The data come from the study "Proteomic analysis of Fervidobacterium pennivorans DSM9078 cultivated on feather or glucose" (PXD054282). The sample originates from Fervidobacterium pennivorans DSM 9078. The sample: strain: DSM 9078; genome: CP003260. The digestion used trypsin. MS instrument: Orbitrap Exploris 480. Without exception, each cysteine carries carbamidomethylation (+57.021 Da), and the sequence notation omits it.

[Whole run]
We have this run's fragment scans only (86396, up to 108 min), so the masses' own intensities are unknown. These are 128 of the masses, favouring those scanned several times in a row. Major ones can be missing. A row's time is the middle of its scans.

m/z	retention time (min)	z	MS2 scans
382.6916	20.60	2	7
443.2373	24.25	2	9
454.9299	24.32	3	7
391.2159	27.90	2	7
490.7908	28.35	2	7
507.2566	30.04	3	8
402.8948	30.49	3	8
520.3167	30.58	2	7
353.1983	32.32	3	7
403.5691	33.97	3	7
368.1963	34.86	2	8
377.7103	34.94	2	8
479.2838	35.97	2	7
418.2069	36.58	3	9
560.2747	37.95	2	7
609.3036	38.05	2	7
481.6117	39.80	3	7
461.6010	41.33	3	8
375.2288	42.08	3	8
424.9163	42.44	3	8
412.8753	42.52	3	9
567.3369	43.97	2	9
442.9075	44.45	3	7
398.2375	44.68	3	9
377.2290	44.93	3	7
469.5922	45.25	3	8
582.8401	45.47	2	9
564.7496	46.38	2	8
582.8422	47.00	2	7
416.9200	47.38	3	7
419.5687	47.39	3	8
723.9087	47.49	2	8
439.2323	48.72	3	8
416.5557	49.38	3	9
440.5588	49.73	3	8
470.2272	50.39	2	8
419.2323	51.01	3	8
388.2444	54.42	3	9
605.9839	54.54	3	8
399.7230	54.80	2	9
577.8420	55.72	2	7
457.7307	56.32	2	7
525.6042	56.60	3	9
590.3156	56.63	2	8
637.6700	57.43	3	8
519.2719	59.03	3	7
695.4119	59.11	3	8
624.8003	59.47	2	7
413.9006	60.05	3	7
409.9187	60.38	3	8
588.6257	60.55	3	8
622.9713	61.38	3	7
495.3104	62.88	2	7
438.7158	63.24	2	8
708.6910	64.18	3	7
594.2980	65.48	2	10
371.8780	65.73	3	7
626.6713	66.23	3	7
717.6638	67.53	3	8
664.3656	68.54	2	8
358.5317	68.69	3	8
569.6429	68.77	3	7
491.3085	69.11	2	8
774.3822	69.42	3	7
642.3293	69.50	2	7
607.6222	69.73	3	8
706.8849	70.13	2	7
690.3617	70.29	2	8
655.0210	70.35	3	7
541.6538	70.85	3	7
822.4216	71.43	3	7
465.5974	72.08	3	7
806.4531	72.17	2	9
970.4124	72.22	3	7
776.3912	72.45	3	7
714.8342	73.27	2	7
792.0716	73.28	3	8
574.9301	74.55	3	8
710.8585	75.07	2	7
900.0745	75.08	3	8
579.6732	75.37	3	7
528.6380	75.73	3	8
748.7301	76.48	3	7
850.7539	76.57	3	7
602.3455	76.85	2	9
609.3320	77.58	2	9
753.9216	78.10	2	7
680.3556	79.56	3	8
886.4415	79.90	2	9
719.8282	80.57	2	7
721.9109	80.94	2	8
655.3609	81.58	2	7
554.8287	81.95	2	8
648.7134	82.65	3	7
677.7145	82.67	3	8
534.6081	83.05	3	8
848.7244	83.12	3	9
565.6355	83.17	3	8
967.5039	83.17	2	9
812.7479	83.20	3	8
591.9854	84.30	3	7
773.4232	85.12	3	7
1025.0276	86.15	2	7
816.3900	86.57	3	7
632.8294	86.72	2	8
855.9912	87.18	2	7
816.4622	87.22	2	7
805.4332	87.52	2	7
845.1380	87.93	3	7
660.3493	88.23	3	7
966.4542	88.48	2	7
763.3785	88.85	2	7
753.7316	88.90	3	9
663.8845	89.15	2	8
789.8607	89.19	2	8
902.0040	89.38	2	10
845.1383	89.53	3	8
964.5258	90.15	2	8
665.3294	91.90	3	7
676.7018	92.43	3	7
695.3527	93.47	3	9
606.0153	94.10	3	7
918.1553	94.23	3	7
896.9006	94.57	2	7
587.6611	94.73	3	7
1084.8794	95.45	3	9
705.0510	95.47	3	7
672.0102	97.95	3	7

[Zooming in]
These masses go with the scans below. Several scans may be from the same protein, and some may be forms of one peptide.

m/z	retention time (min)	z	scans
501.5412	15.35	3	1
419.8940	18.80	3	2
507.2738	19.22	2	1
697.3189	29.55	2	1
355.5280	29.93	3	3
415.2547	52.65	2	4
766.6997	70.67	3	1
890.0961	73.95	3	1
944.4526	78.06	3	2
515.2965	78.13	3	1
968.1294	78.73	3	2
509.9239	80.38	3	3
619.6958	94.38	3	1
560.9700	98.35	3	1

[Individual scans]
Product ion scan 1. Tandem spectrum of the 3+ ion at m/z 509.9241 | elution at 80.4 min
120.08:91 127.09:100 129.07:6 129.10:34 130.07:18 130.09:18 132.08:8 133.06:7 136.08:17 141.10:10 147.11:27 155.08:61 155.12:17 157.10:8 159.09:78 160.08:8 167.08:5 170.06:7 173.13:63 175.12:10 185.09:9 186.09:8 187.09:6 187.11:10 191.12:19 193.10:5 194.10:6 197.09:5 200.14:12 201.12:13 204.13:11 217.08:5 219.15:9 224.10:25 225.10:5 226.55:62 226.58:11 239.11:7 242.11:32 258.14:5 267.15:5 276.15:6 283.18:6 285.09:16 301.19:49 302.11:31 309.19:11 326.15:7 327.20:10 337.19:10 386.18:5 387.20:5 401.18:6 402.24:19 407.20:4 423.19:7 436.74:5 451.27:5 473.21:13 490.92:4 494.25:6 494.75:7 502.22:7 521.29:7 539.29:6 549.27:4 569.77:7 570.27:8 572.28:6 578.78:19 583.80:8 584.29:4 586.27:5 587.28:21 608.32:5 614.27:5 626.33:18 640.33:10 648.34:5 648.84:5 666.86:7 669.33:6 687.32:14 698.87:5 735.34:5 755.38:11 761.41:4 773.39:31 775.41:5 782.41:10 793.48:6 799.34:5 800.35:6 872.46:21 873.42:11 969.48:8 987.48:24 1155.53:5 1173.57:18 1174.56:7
Identified fragments: {"120.08": "imm(F)", "127.09": "a2+", "129.10": "y1-H2O+", "130.09": "y1-NH3+", "147.11": "y1+", "155.08": "b2+", "157.10": "internal-PS-CO", "159.09": "imm(W)", "167.08": "internal-PS-H2O", "173.13": "internal-SI-CO", "185.09": "internal-PS", "187.11": "y2-NH3+", "201.12": "internal-SI", "204.13": "y2+", "224.10": "b3-H2O+", "225.10": "internal-SH", "239.11": "internal-HT", "242.11": "b3+", "283.18": "y3-H2O+", "301.19": "y3+", "302.11": "internal-WD", "326.15": "internal-SHT", "337.19": "b4-H2O+", "387.20": "y7++", "401.18": "internal-WDV", "402.24": "y4+", "436.74": "y8++", "473.21": "internal-FSHT", "490.92": "y13+++", "494.25": "y9++", "494.75": "y9++ iso1", "521.29": "y5-H2O+", "539.29": "y5+", "578.78": "y10-NH3++", "587.28": "y10++", "608.32": "y6-H2O+", "626.33": "y6+", "755.38": "b7+", "773.39": "y7+", "872.46": "y8+", "969.48": "y9-H2O+", "987.48": "y9+", "1173.57": "y10+"}
Candidate sequences:
  GPSIWDVFSHTPGK, almost certain

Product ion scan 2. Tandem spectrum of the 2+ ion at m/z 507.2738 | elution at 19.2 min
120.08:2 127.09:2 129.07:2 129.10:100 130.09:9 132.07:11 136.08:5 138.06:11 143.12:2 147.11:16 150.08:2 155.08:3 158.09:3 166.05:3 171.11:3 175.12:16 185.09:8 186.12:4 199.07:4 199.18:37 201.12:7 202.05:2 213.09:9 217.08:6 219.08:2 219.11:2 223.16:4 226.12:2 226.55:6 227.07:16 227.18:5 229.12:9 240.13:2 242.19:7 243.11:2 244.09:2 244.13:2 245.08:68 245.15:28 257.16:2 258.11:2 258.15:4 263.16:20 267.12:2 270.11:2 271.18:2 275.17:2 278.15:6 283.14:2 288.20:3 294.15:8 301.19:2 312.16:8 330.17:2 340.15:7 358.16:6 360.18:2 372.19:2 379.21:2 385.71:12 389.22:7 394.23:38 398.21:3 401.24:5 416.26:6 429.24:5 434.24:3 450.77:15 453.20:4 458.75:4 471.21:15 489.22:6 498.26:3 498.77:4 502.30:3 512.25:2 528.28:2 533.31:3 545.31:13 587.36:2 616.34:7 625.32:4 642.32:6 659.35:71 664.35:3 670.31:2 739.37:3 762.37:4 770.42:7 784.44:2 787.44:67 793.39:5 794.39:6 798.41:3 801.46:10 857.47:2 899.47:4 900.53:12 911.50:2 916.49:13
Identified fragments: {"129.10": "y1-H2O+", "130.09": "y1-NH3+", "147.11": "y1+", "185.09": "a2+", "213.09": "b2+", "257.16": "y2-H2O+", "258.15": "y2-NH3+", "270.11": "b3+", "275.17": "y2+", "372.19": "y3-NH3+", "389.22": "y3+", "398.21": "b4+", "401.24": "y7++", "458.75": "y8++", "498.26": "precursor-H2O++", "502.30": "y4+", "512.25": "b5+", "616.34": "y5+", "625.32": "b6+", "739.37": "b7+", "784.44": "y7-NH3+", "801.46": "y7+", "899.47": "y8-NH3+", "916.49": "y8+"}
Candidate sequences:
  PDGKNINQK, highly likely

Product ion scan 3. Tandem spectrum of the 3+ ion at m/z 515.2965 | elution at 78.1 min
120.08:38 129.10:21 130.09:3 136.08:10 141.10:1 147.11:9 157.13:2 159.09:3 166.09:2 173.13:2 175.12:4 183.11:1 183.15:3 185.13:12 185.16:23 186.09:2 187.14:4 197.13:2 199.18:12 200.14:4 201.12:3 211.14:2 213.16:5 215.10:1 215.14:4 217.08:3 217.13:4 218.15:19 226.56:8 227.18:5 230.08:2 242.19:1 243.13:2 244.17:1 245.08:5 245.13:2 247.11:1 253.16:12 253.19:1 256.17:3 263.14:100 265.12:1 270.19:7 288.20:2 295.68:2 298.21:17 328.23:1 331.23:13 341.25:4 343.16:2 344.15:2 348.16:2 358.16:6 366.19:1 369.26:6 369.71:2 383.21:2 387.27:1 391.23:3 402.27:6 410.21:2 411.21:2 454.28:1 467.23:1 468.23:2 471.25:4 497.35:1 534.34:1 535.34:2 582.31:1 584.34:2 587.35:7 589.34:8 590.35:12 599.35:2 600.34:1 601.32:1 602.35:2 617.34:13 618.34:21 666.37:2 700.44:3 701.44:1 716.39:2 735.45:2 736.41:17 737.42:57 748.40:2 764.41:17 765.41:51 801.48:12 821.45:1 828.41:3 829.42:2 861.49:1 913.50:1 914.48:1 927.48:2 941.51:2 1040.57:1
Identified fragments: {"120.08": "imm(F)", "166.09": "y1+", "185.16": "a2+", "213.16": "b2+", "245.13": "y2-H2O+", "263.14": "y2+", "343.16": "internal-NDI", "344.15": "internal-VDE", "358.16": "internal-DEL", "391.23": "y3+", "600.34": "y10-NH3++", "666.37": "y11++", "861.49": "y7+", "1040.57": "b9+"}
Candidate sequences:
  LVDELLKNDIKPF, highly likely

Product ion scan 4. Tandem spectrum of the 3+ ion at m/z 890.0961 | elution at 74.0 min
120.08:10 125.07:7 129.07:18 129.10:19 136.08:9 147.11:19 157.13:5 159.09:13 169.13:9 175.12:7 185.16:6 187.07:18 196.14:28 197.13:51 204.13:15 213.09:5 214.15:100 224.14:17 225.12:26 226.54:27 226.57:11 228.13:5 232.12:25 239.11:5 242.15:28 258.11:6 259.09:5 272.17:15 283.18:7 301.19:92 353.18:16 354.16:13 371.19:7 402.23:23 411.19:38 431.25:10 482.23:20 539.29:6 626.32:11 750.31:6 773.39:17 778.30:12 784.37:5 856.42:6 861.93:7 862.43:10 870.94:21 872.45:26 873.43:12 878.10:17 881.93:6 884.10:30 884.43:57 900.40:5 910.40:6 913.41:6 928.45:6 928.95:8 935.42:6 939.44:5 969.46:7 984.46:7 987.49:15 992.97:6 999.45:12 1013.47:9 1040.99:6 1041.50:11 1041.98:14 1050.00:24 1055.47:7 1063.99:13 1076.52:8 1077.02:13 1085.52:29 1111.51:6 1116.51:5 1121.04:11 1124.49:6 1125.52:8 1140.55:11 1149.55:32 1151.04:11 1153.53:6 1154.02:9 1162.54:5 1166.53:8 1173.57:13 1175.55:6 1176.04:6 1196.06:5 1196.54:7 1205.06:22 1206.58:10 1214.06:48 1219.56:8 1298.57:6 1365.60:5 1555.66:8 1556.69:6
Compared with scan 1, the neutral mass is about 1140.52 Da heavier. Shared peaks include scan 1's y3+, y4+, y5+, y6+, y7+, y8+, y9+ and y10+.
Identified fragments: {"120.08": "imm(F)", "129.07": "internal-GA", "129.10": "y1-H2O+", "147.11": "y1+", "159.09": "imm(W)", "187.07": "internal-EG", "204.13": "y2+", "214.15": "a2+", "224.14": "b2-H2O+", "225.12": "b2-NH3+", "239.11": "internal-HT", "242.15": "b2+", "258.11": "internal-EGA", "283.18": "y3-H2O+", "301.19": "y3+", "353.18": "b3-H2O+", "354.16": "b3-NH3+", "371.19": "b3+", "402.23": "y4+", "411.19": "b4-NH3+", "482.23": "b5-NH3+", "539.29": "y5+", "626.32": "y6+", "773.39": "y7+", "861.93": "y16-H2O++", "862.43": "y16-NH3++", "870.94": "y16++", "872.45": "y8+", "884.10": "precursor-H2O+++", "884.43": "precursor-NH3+++", "910.40": "b9-H2O+", "928.45": "y17++", "928.95": "y17++ iso1", "939.44": "b18-H2O++", "969.46": "y9-H2O+", "984.46": "y18-NH3++", "987.49": "y9+", "992.97": "y18++", "1013.47": "b19-NH3++", "1040.99": "y19-H2O++", "1050.00": "y19++", "1076.52": "y20-H2O++", "1077.02": "y20-NH3++", "1085.52": "y20++", "1121.04": "y21++", "1124.49": "b11-NH3+", "1125.52": "b21-NH3++", "1140.55": "y22-H2O++", "1149.55": "y22++", "1173.57": "y10+", "1175.55": "b22-H2O++", "1176.04": "b22-NH3++", "1205.06": "y23-H2O++", "1214.06": "y23++", "1365.60": "b14-NH3+"}
Candidate sequences:
  QIEGAANEDGRGPSIWDVFSHTPGK, almost certain

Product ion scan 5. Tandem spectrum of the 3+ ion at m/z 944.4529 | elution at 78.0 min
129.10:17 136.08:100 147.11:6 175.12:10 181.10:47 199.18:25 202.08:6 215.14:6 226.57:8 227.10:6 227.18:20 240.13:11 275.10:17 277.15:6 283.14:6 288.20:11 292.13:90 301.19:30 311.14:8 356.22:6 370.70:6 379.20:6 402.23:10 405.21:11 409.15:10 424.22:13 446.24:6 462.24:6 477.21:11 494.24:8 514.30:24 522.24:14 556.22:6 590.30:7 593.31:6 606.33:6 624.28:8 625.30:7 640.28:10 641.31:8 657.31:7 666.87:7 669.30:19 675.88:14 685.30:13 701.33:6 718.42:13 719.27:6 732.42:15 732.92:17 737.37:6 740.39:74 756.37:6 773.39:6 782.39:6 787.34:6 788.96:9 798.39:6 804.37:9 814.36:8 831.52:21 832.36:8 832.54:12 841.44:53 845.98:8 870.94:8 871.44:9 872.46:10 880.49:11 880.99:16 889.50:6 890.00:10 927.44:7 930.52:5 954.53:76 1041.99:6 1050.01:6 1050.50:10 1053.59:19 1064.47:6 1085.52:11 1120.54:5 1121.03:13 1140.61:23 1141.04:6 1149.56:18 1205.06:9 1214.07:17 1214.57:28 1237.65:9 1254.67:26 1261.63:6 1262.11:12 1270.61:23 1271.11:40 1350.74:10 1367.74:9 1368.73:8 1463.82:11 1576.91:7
Compared with scan 4, the neutral mass is about 163.07 Da heavier. Recurring here: scan 4's y7+, y8+, y16++, y19++, y20++, y21++, y22++ and y23++. Shifted by that mass: that scan's b2+ to 405.21 (b3+ here).
Identified fragments: {"129.10": "y1-H2O+", "136.08": "imm(Y)", "147.11": "y1+", "275.10": "b2-NH3+", "292.13": "b2+", "301.19": "y3+", "402.23": "y4+", "405.21": "b3+", "494.24": "y9++", "756.37": "y7-NH3+", "773.39": "y7+", "870.94": "y16++", "871.44": "y16++ iso1", "872.46": "y8+", "1050.01": "y19++", "1085.52": "y20++", "1121.03": "y21++", "1141.04": "y22-NH3++", "1149.56": "y22++", "1205.06": "y23-H2O++", "1214.07": "y23++", "1214.57": "y23++ iso1", "1262.11": "y24-NH3++", "1270.61": "y24++", "1271.11": "y24++ iso1"}
Candidate sequences:
  YQIEGAANEDGRGPSIWDVFSHTPGK, almost certain

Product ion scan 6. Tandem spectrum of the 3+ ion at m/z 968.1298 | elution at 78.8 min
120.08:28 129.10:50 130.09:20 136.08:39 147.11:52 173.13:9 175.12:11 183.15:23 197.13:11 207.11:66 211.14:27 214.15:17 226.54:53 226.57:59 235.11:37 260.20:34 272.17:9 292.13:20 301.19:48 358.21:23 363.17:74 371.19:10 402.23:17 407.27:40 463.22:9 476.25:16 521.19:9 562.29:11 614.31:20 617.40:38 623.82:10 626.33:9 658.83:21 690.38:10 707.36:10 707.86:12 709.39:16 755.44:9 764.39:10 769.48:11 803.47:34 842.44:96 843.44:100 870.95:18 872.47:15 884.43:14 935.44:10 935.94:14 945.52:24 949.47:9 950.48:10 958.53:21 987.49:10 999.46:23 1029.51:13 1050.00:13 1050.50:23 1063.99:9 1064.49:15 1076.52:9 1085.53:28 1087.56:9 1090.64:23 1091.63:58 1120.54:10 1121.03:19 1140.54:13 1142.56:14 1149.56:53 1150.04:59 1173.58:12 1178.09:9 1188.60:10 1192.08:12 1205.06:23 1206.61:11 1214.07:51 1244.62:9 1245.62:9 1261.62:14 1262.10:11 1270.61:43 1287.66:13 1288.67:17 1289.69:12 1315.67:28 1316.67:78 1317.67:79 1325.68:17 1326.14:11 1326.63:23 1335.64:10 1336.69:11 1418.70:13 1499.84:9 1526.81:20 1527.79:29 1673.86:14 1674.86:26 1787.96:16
Relative to scan 5, this peptide measures about 71.03 Da heavier. Recurring here: that scan's y8+, y16++, y19++, y20++, y21++, y22++, y23++ and y24++. Moved by the same mass: that scan's b2+ to 363.17 (b3+ here), b3+ to 476.25 (b4+ here).
Identified fragments: {"120.08": "imm(F)", "129.10": "y1-H2O+", "130.09": "y1-NH3+", "136.08": "imm(Y)", "147.11": "y1+", "207.11": "a2+", "235.11": "b2+", "301.19": "y3+", "363.17": "b3+", "371.19": "internal-QIE", "402.23": "y4+", "476.25": "b4+", "626.33": "y6+", "764.39": "y14++", "842.44": "y15++", "870.95": "y16++", "872.47": "y8+", "987.49": "y9+", "1050.00": "y19++", "1050.50": "y19++ iso1", "1076.52": "y20-H2O++", "1085.53": "y20++", "1121.03": "y21++", "1140.54": "y22-H2O++", "1149.56": "y22++", "1173.58": "y10+", "1205.06": "y23-H2O++", "1214.07": "y23++", "1261.62": "y24-H2O++", "1262.10": "y24-NH3++", "1270.61": "y24++", "1326.14": "y25-NH3++", "1326.63": "y25-NH3++ iso1"}
Candidate sequences:
  AYQIEGAANEDGRGPSIWDVFSHTPGK, almost certain

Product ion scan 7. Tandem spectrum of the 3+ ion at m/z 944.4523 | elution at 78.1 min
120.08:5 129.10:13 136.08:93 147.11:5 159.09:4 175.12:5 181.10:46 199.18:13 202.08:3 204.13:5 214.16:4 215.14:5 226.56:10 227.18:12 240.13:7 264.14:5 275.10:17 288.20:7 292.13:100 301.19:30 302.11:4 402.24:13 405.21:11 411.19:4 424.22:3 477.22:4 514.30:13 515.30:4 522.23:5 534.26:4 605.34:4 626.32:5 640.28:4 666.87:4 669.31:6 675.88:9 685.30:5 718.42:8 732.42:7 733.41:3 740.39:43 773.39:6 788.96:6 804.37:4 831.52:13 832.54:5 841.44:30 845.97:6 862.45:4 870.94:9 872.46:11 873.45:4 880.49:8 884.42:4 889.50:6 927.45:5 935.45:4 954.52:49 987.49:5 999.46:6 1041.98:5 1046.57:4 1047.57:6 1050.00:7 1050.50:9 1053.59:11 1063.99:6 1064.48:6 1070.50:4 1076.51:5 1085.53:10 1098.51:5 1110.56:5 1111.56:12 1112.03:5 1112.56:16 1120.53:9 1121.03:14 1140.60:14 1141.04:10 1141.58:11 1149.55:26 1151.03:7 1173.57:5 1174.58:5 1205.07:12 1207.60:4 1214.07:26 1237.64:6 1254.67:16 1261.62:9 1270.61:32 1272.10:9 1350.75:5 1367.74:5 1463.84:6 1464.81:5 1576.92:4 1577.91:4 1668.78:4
Same precursor as scan 5 and at about the same time. The peaks in common include that scan's y8+, y16++, y19++, y20++, y21++, y22++, y23++ and y24++.
Identified fragments: {"120.08": "imm(F)", "129.10": "y1-H2O+", "136.08": "imm(Y)", "147.11": "y1+", "159.09": "imm(W)", "204.13": "y2+", "264.14": "a2+", "275.10": "b2-NH3+", "292.13": "b2+", "301.19": "y3+", "302.11": "internal-WD", "402.24": "y4+", "405.21": "b3+", "534.26": "b4+", "626.32": "y6+", "773.39": "y7+", "870.94": "y16++", "872.46": "y8+", "987.49": "y9+", "1050.00": "y19++", "1050.50": "y19++ iso1", "1076.51": "y20-H2O++", "1085.53": "y20++", "1112.03": "y21-H2O++", "1121.03": "y21++", "1141.04": "y22-NH3++", "1149.55": "y22++", "1173.57": "y10+", "1205.07": "y23-H2O++", "1214.07": "y23++", "1261.62": "y24-H2O++", "1270.61": "y24++"}
Candidate sequences:
  YQIEGAANEDGRGPSIWDVFSHTPGK, almost certain

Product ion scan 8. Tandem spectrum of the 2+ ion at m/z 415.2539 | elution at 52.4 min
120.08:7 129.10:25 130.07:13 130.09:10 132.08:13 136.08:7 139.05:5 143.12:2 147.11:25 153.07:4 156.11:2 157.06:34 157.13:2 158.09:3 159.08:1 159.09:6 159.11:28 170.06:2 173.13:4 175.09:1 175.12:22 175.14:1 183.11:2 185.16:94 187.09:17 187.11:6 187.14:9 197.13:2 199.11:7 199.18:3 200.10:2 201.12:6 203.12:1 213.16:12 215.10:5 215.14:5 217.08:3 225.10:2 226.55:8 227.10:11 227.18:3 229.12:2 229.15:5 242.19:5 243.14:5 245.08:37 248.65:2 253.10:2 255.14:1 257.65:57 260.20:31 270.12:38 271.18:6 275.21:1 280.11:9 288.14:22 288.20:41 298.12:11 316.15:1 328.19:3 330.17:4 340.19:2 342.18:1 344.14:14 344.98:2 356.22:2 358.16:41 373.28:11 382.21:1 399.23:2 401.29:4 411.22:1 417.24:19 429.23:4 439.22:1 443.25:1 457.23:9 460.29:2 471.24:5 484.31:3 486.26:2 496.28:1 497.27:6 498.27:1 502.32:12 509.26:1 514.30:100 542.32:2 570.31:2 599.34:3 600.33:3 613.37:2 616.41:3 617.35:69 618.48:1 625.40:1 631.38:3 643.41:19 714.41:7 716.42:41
Identified fragments: {"129.10": "y1-H2O+", "130.09": "y1-NH3+", "147.11": "y1+", "185.16": "a2+", "213.16": "b2+", "242.19": "y2-H2O+", "260.20": "y2+", "328.19": "b3+", "344.14": "internal-VDE", "356.22": "internal-ELL", "358.16": "internal-DEL", "373.28": "y3+", "439.22": "b4-H2O+", "457.23": "b4+", "471.24": "internal-DELL", "484.31": "y4-H2O+", "502.32": "y4+", "570.31": "b5+", "599.34": "y5-H2O+", "617.35": "y5+", "716.42": "y6+"}
Candidate sequences:
  LVDELLK, almost certain
Likely co-fragmented peptide: SVELIIR, charge 2, m/z 415.26; its peaks: y1+ 175.12, b2+ 187.11, y2+ 288.20, b3+ 316.15, y3+ 401.29, b4+ 429.23, b5+ 542.32, y5+ 643.41

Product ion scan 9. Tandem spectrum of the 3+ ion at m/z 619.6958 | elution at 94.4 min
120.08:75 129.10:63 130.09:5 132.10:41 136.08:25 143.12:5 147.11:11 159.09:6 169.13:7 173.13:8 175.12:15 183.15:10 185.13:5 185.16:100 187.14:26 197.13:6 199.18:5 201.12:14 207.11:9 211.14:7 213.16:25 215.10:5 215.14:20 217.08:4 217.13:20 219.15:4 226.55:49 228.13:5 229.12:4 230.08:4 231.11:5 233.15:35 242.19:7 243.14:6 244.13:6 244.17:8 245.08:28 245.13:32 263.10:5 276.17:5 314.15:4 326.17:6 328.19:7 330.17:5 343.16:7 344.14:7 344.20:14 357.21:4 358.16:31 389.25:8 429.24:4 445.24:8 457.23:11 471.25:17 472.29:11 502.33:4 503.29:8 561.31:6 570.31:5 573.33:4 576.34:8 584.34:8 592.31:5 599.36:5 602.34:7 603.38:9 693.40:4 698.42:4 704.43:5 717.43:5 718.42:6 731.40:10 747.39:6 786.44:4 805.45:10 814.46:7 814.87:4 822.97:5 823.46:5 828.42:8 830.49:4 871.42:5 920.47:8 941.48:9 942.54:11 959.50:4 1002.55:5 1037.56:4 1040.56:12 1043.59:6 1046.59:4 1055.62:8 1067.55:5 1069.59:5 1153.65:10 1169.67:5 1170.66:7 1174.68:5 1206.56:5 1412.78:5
Against scan 3, the neutral mass is about 313.20 Da heavier. The peaks in common include scan 3's b2+ and b9+. Moved by the same mass, divided by the ion's charge: that scan's y2+ to 576.34 (y5+ here), y3+ to 704.43 (y6+ here), y7+ to 1174.68 (y10+ here), y11++ to 822.97 (y14++ here).
Identified fragments: {"120.08": "imm(F)", "132.10": "y1+", "185.16": "a2+", "213.16": "b2+", "215.14": "y2-H2O+", "233.15": "y2+", "328.19": "b3+", "343.16": "internal-NDI", "344.14": "internal-VDE", "344.20": "internal-PFV", "357.21": "internal-DIK", "358.16": "internal-DEL", "429.24": "a4+", "445.24": "internal-PFVT", "457.23": "b4+", "472.29": "internal-KPFV", "570.31": "b5+", "576.34": "y5+", "704.43": "y6+", "814.46": "y14-NH3++", "822.97": "y14++", "1040.56": "b9+", "1046.59": "y9+", "1153.65": "b10+", "1174.68": "y10+"}
Candidate sequences:
  LVDELLKNDIKPFVTL, almost certain

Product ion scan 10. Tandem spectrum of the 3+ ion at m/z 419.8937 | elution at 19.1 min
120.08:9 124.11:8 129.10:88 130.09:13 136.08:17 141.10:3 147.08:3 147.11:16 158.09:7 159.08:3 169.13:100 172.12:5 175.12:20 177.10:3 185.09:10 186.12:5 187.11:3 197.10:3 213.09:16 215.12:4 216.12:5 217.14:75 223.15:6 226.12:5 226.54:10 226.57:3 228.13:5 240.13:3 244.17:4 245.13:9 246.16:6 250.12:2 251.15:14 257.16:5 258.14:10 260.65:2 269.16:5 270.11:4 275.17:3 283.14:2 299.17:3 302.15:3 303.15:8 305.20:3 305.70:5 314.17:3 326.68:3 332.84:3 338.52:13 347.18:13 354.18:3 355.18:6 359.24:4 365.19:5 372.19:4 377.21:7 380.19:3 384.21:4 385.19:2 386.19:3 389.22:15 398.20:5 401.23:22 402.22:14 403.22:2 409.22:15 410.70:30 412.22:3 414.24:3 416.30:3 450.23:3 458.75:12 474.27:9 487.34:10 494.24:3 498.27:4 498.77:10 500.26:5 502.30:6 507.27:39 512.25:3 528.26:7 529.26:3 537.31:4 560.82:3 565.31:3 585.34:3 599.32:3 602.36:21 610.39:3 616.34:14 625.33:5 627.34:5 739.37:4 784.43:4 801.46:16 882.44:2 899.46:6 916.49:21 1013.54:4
Relative to scan 2, this peptide measures about 244.13 Da heavier. The peaks in common include scan 2's y2+, y3+, y4+, y5+, y7+, y7++, y8+ and y8++.
Identified fragments: {"129.10": "y1-H2O+", "130.09": "y1-NH3+", "147.11": "y1+", "217.14": "a2+", "245.13": "b2+", "257.16": "y2-H2O+", "258.14": "y2-NH3+", "270.11": "internal-PDG", "275.17": "y2+", "338.52": "y9+++", "372.19": "y3-NH3+", "389.22": "y3+", "398.20": "internal-PDGK", "401.23": "y7++", "450.23": "y8-NH3++", "458.75": "y8++", "498.27": "y9-H2O++", "498.77": "y9-NH3++", "502.30": "y4+", "507.27": "y9++", "512.25": "internal-PDGKN", "599.32": "y5-NH3+", "616.34": "y5+", "784.43": "y7-NH3+", "801.46": "y7+", "899.46": "y8-NH3+", "916.49": "y8+", "1013.54": "y9+"}
Candidate sequences:
  IMPDGKNINQK, almost certain
Likely co-fragmented peptide: HLNYKDALRK, charge 3, m/z 419.91; its peaks: b2+ 251.15, b3+ 365.19, y3+ 416.30, y4+ 487.34, y5+ 602.36

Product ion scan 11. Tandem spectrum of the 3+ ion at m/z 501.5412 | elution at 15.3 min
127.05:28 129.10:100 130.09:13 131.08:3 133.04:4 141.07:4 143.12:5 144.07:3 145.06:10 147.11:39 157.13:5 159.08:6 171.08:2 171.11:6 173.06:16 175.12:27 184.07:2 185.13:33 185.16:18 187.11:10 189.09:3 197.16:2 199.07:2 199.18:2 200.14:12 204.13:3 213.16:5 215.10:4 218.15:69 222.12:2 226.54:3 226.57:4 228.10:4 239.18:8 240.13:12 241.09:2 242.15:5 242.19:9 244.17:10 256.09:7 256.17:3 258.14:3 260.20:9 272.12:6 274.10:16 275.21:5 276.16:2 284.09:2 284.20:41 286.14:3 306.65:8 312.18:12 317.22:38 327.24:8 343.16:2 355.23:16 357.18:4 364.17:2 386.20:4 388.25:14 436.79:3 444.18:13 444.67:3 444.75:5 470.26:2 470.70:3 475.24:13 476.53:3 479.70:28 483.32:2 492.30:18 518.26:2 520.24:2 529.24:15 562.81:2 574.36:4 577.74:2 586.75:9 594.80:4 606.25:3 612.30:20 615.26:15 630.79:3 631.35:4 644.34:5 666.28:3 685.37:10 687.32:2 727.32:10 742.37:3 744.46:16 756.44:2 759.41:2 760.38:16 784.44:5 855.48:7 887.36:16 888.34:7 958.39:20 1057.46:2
Identified fragments: {"133.04": "imm(C(cam))", "145.06": "a2+", "173.06": "b2+", "175.12": "y1+", "256.09": "b3-H2O+", "272.12": "internal-GDV", "274.10": "b3+", "286.14": "internal-DVA", "306.65": "y4++", "312.18": "y2+", "343.16": "internal-GDVA", "364.17": "y5++", "444.18": "y6++", "470.70": "y7-H2O++", "475.24": "y3+", "479.70": "y7++", "520.24": "y8-H2O++", "529.24": "y8++", "577.74": "y9-H2O++", "586.75": "y9++", "606.25": "y10-H2O++", "612.30": "y4+", "615.26": "y10++", "887.36": "y6+", "958.39": "y7+", "1057.46": "y8+"}
Candidate sequences:
  GDTGDVACDHYHR, almost certain

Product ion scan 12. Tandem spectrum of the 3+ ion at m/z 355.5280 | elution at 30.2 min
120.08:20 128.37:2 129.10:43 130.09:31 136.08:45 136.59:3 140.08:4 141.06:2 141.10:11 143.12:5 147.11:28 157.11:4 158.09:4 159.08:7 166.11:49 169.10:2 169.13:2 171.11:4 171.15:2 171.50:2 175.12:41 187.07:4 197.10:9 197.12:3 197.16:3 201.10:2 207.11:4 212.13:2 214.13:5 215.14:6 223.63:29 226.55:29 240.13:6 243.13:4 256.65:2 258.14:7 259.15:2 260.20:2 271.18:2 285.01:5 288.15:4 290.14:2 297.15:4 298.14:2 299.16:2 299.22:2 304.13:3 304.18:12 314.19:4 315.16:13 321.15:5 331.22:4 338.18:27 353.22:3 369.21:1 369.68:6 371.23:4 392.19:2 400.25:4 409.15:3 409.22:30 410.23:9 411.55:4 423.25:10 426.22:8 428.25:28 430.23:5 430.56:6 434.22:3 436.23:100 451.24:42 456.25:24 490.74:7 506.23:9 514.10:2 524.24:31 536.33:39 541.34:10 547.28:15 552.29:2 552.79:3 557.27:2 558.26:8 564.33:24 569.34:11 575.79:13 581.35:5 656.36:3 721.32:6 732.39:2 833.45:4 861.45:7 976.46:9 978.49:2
Identified fragments: {"136.08": "imm(Y)", "157.11": "y1-H2O+", "158.09": "y1-NH3+", "175.12": "y1+", "240.13": "b2-H2O+", "258.14": "b2+", "321.15": "y2-NH3+", "338.18": "y2+", "353.22": "b3-H2O+", "371.23": "b3+", "392.19": "y3-NH3+", "400.25": "a4+", "409.22": "y3+", "428.25": "b4+", "506.23": "y4-H2O+", "524.24": "y4+", "541.34": "b5+", "656.36": "b6+"}
Candidate sequences:
  KEIGLDAYR, almost certain

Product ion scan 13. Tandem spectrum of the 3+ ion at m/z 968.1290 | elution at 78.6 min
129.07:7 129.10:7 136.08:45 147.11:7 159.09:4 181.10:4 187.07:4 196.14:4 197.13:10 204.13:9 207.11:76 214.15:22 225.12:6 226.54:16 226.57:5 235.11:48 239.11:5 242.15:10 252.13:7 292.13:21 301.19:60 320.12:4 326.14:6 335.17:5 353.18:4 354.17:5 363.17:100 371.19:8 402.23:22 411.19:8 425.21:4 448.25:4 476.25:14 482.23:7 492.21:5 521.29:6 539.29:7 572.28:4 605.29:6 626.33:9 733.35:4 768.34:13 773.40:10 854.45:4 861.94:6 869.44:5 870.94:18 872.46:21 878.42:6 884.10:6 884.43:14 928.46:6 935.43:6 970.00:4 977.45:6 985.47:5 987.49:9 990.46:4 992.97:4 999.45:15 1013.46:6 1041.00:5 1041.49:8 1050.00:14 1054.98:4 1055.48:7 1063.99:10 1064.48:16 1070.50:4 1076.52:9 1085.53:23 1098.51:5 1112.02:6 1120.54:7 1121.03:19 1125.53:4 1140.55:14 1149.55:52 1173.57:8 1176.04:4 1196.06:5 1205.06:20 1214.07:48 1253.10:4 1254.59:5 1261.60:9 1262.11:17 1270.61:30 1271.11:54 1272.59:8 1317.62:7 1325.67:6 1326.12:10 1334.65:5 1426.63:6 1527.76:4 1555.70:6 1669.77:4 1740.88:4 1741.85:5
Same precursor as scan 6 and at about the same time. Recurring here: scan 6's y10+, y16++, y19++, y20++, y21++, y22++, y23++ and y24++.
Identified fragments: {"129.07": "internal-GA", "129.10": "y1-H2O+", "136.08": "imm(Y)", "147.11": "y1+", "159.09": "imm(W)", "187.07": "internal-EG", "204.13": "y2+", "207.11": "a2+", "214.15": "internal-QI-CO", "235.11": "b2+", "239.11": "internal-HT", "242.15": "internal-QI", "292.13": "internal-YQ", "301.19": "y3+", "335.17": "a3+", "353.18": "internal-QIE-H2O", "363.17": "b3+", "371.19": "internal-QIE", "402.23": "y4+", "448.25": "a4+", "476.25": "b4+", "521.29": "y5-H2O+", "539.29": "y5+", "605.29": "b5+", "626.33": "y6+", "733.35": "b7+", "773.40": "y7+", "854.45": "y8-H2O+", "861.94": "y16-H2O++", "870.94": "y16++", "872.46": "y8+", "928.46": "y17++", "987.49": "y9+", "992.97": "y18++", "1041.00": "y19-H2O++", "1041.49": "y19-NH3++", "1050.00": "y19++", "1076.52": "y20-H2O++", "1085.53": "y20++", "1112.02": "y21-H2O++", "1121.03": "y21++", "1140.55": "y22-H2O++", "1149.55": "y22++", "1173.57": "y10+", "1205.06": "y23-H2O++", "1214.07": "y23++", "1261.60": "y24-H2O++", "1262.11": "y24-NH3++", "1270.61": "y24++", "1271.11": "y24++ iso1", "1326.12": "y25-NH3++", "1334.65": "y25++", "1527.76": "y14+", "1740.88": "y16+"}
Candidate sequences:
  AYQIEGAANEDGRGPSIWDVFSHTPGK, almost certain

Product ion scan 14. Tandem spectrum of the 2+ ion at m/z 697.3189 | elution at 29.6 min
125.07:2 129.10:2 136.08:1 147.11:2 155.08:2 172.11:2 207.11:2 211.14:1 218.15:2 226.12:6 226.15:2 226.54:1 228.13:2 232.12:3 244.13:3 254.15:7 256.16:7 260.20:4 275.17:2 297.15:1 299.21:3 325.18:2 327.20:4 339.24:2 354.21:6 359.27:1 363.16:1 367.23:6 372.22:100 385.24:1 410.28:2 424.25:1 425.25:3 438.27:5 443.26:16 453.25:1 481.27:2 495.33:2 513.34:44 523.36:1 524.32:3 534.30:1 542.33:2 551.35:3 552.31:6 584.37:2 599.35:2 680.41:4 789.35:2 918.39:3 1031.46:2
Identified fragments: {"136.08": "imm(Y)", "207.11": "a2+", "363.16": "b3+", "789.35": "y8+", "918.39": "y9+", "1031.46": "y10+"}
Candidate sequences:
  AYQIEGAANEDGR, less likely

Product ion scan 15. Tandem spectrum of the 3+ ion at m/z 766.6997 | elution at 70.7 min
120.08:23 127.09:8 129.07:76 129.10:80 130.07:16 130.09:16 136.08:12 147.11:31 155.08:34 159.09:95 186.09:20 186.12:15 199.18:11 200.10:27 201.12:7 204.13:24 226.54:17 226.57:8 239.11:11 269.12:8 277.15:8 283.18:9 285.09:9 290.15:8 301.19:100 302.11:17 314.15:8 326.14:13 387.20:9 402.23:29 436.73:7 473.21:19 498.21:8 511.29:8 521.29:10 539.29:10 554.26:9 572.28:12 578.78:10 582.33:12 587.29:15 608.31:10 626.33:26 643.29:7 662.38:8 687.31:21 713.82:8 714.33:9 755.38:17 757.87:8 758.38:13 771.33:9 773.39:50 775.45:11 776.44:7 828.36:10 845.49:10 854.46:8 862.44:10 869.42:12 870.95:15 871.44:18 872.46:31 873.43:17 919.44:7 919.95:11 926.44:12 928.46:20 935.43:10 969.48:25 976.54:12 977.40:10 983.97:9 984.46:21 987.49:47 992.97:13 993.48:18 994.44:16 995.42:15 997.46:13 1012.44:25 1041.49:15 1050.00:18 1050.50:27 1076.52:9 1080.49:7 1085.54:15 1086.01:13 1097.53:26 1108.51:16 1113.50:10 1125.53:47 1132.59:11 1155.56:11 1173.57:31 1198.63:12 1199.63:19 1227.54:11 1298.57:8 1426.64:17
Against scan 4, the neutral mass is about 370.19 Da lighter. Shared peaks include that scan's y6+, y7+, y8+, y9+, y10+, y16++, y17++ and y19++.
Identified fragments: {"120.08": "imm(F)", "127.09": "internal-GP-CO", "129.07": "b2+", "129.10": "y1-H2O+", "130.09": "y1-NH3+", "147.11": "y1+", "155.08": "internal-GP", "159.09": "imm(W)", "186.09": "internal-AN", "186.12": "y2-H2O+", "200.10": "b3+", "201.12": "internal-SI", "204.13": "y2+", "239.11": "internal-HT", "283.18": "y3-H2O+", "301.19": "y3+", "302.11": "internal-WD", "314.15": "b4+", "326.14": "internal-SHT", "387.20": "y7++", "402.23": "y4+", "436.73": "y8++", "473.21": "internal-FSHT", "498.21": "b11-NH3++", "521.29": "y5-H2O+", "539.29": "y5+", "554.26": "b12-H2O++", "578.78": "y10-NH3++", "587.29": "y10++", "608.31": "y6-H2O+", "626.33": "y6+", "713.82": "b14++", "714.33": "b14++ iso1", "755.38": "y7-H2O+", "771.33": "b8+", "773.39": "y7+", "828.36": "b9+", "854.46": "y8-H2O+", "862.44": "y16-NH3++", "870.95": "y16++", "872.46": "y8+", "919.44": "y17-H2O++", "919.95": "y17-NH3++", "928.46": "y17++", "969.48": "y9-H2O+", "983.97": "y18-H2O++", "984.46": "y18-NH3++", "987.49": "y9+", "994.44": "b11-H2O+", "995.42": "b11-NH3+", "1012.44": "b11+", "1041.49": "y19-NH3++", "1050.00": "y19++", "1050.50": "y19++ iso1", "1097.53": "a12+", "1108.51": "b12-NH3+", "1125.53": "b12+", "1155.56": "y10-H2O+", "1173.57": "y10+", "1426.64": "b14+"}
Candidate sequences:
  GAANEDGRGPSIWDVFSHTPGK, almost certain

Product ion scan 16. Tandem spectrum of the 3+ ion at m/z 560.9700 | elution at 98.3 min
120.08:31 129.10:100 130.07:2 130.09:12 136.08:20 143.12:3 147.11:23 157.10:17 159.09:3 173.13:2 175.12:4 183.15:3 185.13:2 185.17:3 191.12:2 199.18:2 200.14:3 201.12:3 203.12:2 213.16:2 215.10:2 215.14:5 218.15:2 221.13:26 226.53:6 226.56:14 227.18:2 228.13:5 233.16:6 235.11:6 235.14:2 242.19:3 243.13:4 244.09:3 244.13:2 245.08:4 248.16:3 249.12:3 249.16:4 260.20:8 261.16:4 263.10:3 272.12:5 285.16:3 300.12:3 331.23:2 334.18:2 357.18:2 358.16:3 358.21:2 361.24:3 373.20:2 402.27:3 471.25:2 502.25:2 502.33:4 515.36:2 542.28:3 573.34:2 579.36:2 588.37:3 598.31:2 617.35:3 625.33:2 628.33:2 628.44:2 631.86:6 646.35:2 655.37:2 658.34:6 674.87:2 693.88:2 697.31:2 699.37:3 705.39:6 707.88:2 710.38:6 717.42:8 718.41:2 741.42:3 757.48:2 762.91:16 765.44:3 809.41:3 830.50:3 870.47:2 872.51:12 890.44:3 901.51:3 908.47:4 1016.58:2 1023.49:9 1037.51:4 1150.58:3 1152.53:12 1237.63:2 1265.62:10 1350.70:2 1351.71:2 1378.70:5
Against scan 8, this peptide measures about 851.39 Da heavier. The peaks in common include that scan's y1+, y2+ and y5+.
Identified fragments: {"120.08": "imm(F)", "129.10": "a2+", "130.09": "y1-NH3+", "136.08": "imm(Y)", "147.11": "y1+", "157.10": "b2+", "185.17": "internal-LV-CO", "199.18": "internal-LL-CO", "213.16": "internal-LV", "215.10": "internal-VD", "215.14": "internal-EL-CO", "227.18": "internal-LL", "235.11": "internal-DF-CO", "242.19": "y2-H2O+", "243.13": "internal-EL", "244.13": "a3+", "245.08": "internal-DE", "260.20": "y2+", "263.10": "internal-DF", "272.12": "b3+", "358.16": "internal-DEL", "617.35": "y5+", "631.86": "y10++", "705.39": "y11++", "762.91": "y12++"}
Candidate sequences:
  GVDFYNRLVDELLK, almost certain

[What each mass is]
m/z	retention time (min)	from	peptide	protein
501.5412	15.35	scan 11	GDTGDVACDHYHR	Beta-glucosidase (H9U9K9)
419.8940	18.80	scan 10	IMPDGKNINQK	Beta-glucosidase (H9U9K9)
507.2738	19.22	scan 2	PDGKNINQK	Beta-glucosidase (H9U9K9)
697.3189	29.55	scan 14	AYQIEGAANEDGR (only a guess)	Beta-glucosidase (H9U9K9), if the peptide is right
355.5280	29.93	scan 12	KEIGLDAYR	Beta-glucosidase (H9U9K9)
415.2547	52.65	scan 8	LVDELLK	Beta-glucosidase (H9U9K9)
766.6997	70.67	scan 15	GAANEDGRGPSIWDVFSHTPGK	Beta-glucosidase (H9U9K9)
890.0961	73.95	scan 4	QIEGAANEDGRGPSIWDVFSHTPGK	Beta-glucosidase (H9U9K9)
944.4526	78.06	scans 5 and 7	YQIEGAANEDGRGPSIWDVFSHTPGK	Beta-glucosidase (H9U9K9)
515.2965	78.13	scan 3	LVDELLKNDIKPF	Beta-glucosidase (H9U9K9)
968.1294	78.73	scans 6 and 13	AYQIEGAANEDGRGPSIWDVFSHTPGK	Beta-glucosidase (H9U9K9)
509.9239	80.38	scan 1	GPSIWDVFSHTPGK	Beta-glucosidase (H9U9K9)
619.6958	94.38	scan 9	LVDELLKNDIKPFVTL	Beta-glucosidase (H9U9K9)
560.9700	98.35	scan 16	GVDFYNRLVDELLK	Beta-glucosidase (H9U9K9)

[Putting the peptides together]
- Scans 1, 2, 3, 4, 5, 6, 7, 8, 9, 10, 11, 12, 13, 15 and 16: 13 peptides of Beta-glucosidase (Ferpe_0040, H9U9K9). These scans cover residues 19-45, 49-61, 70-78 and 86-119 of its 438 residues. Scan 14 may belong here too.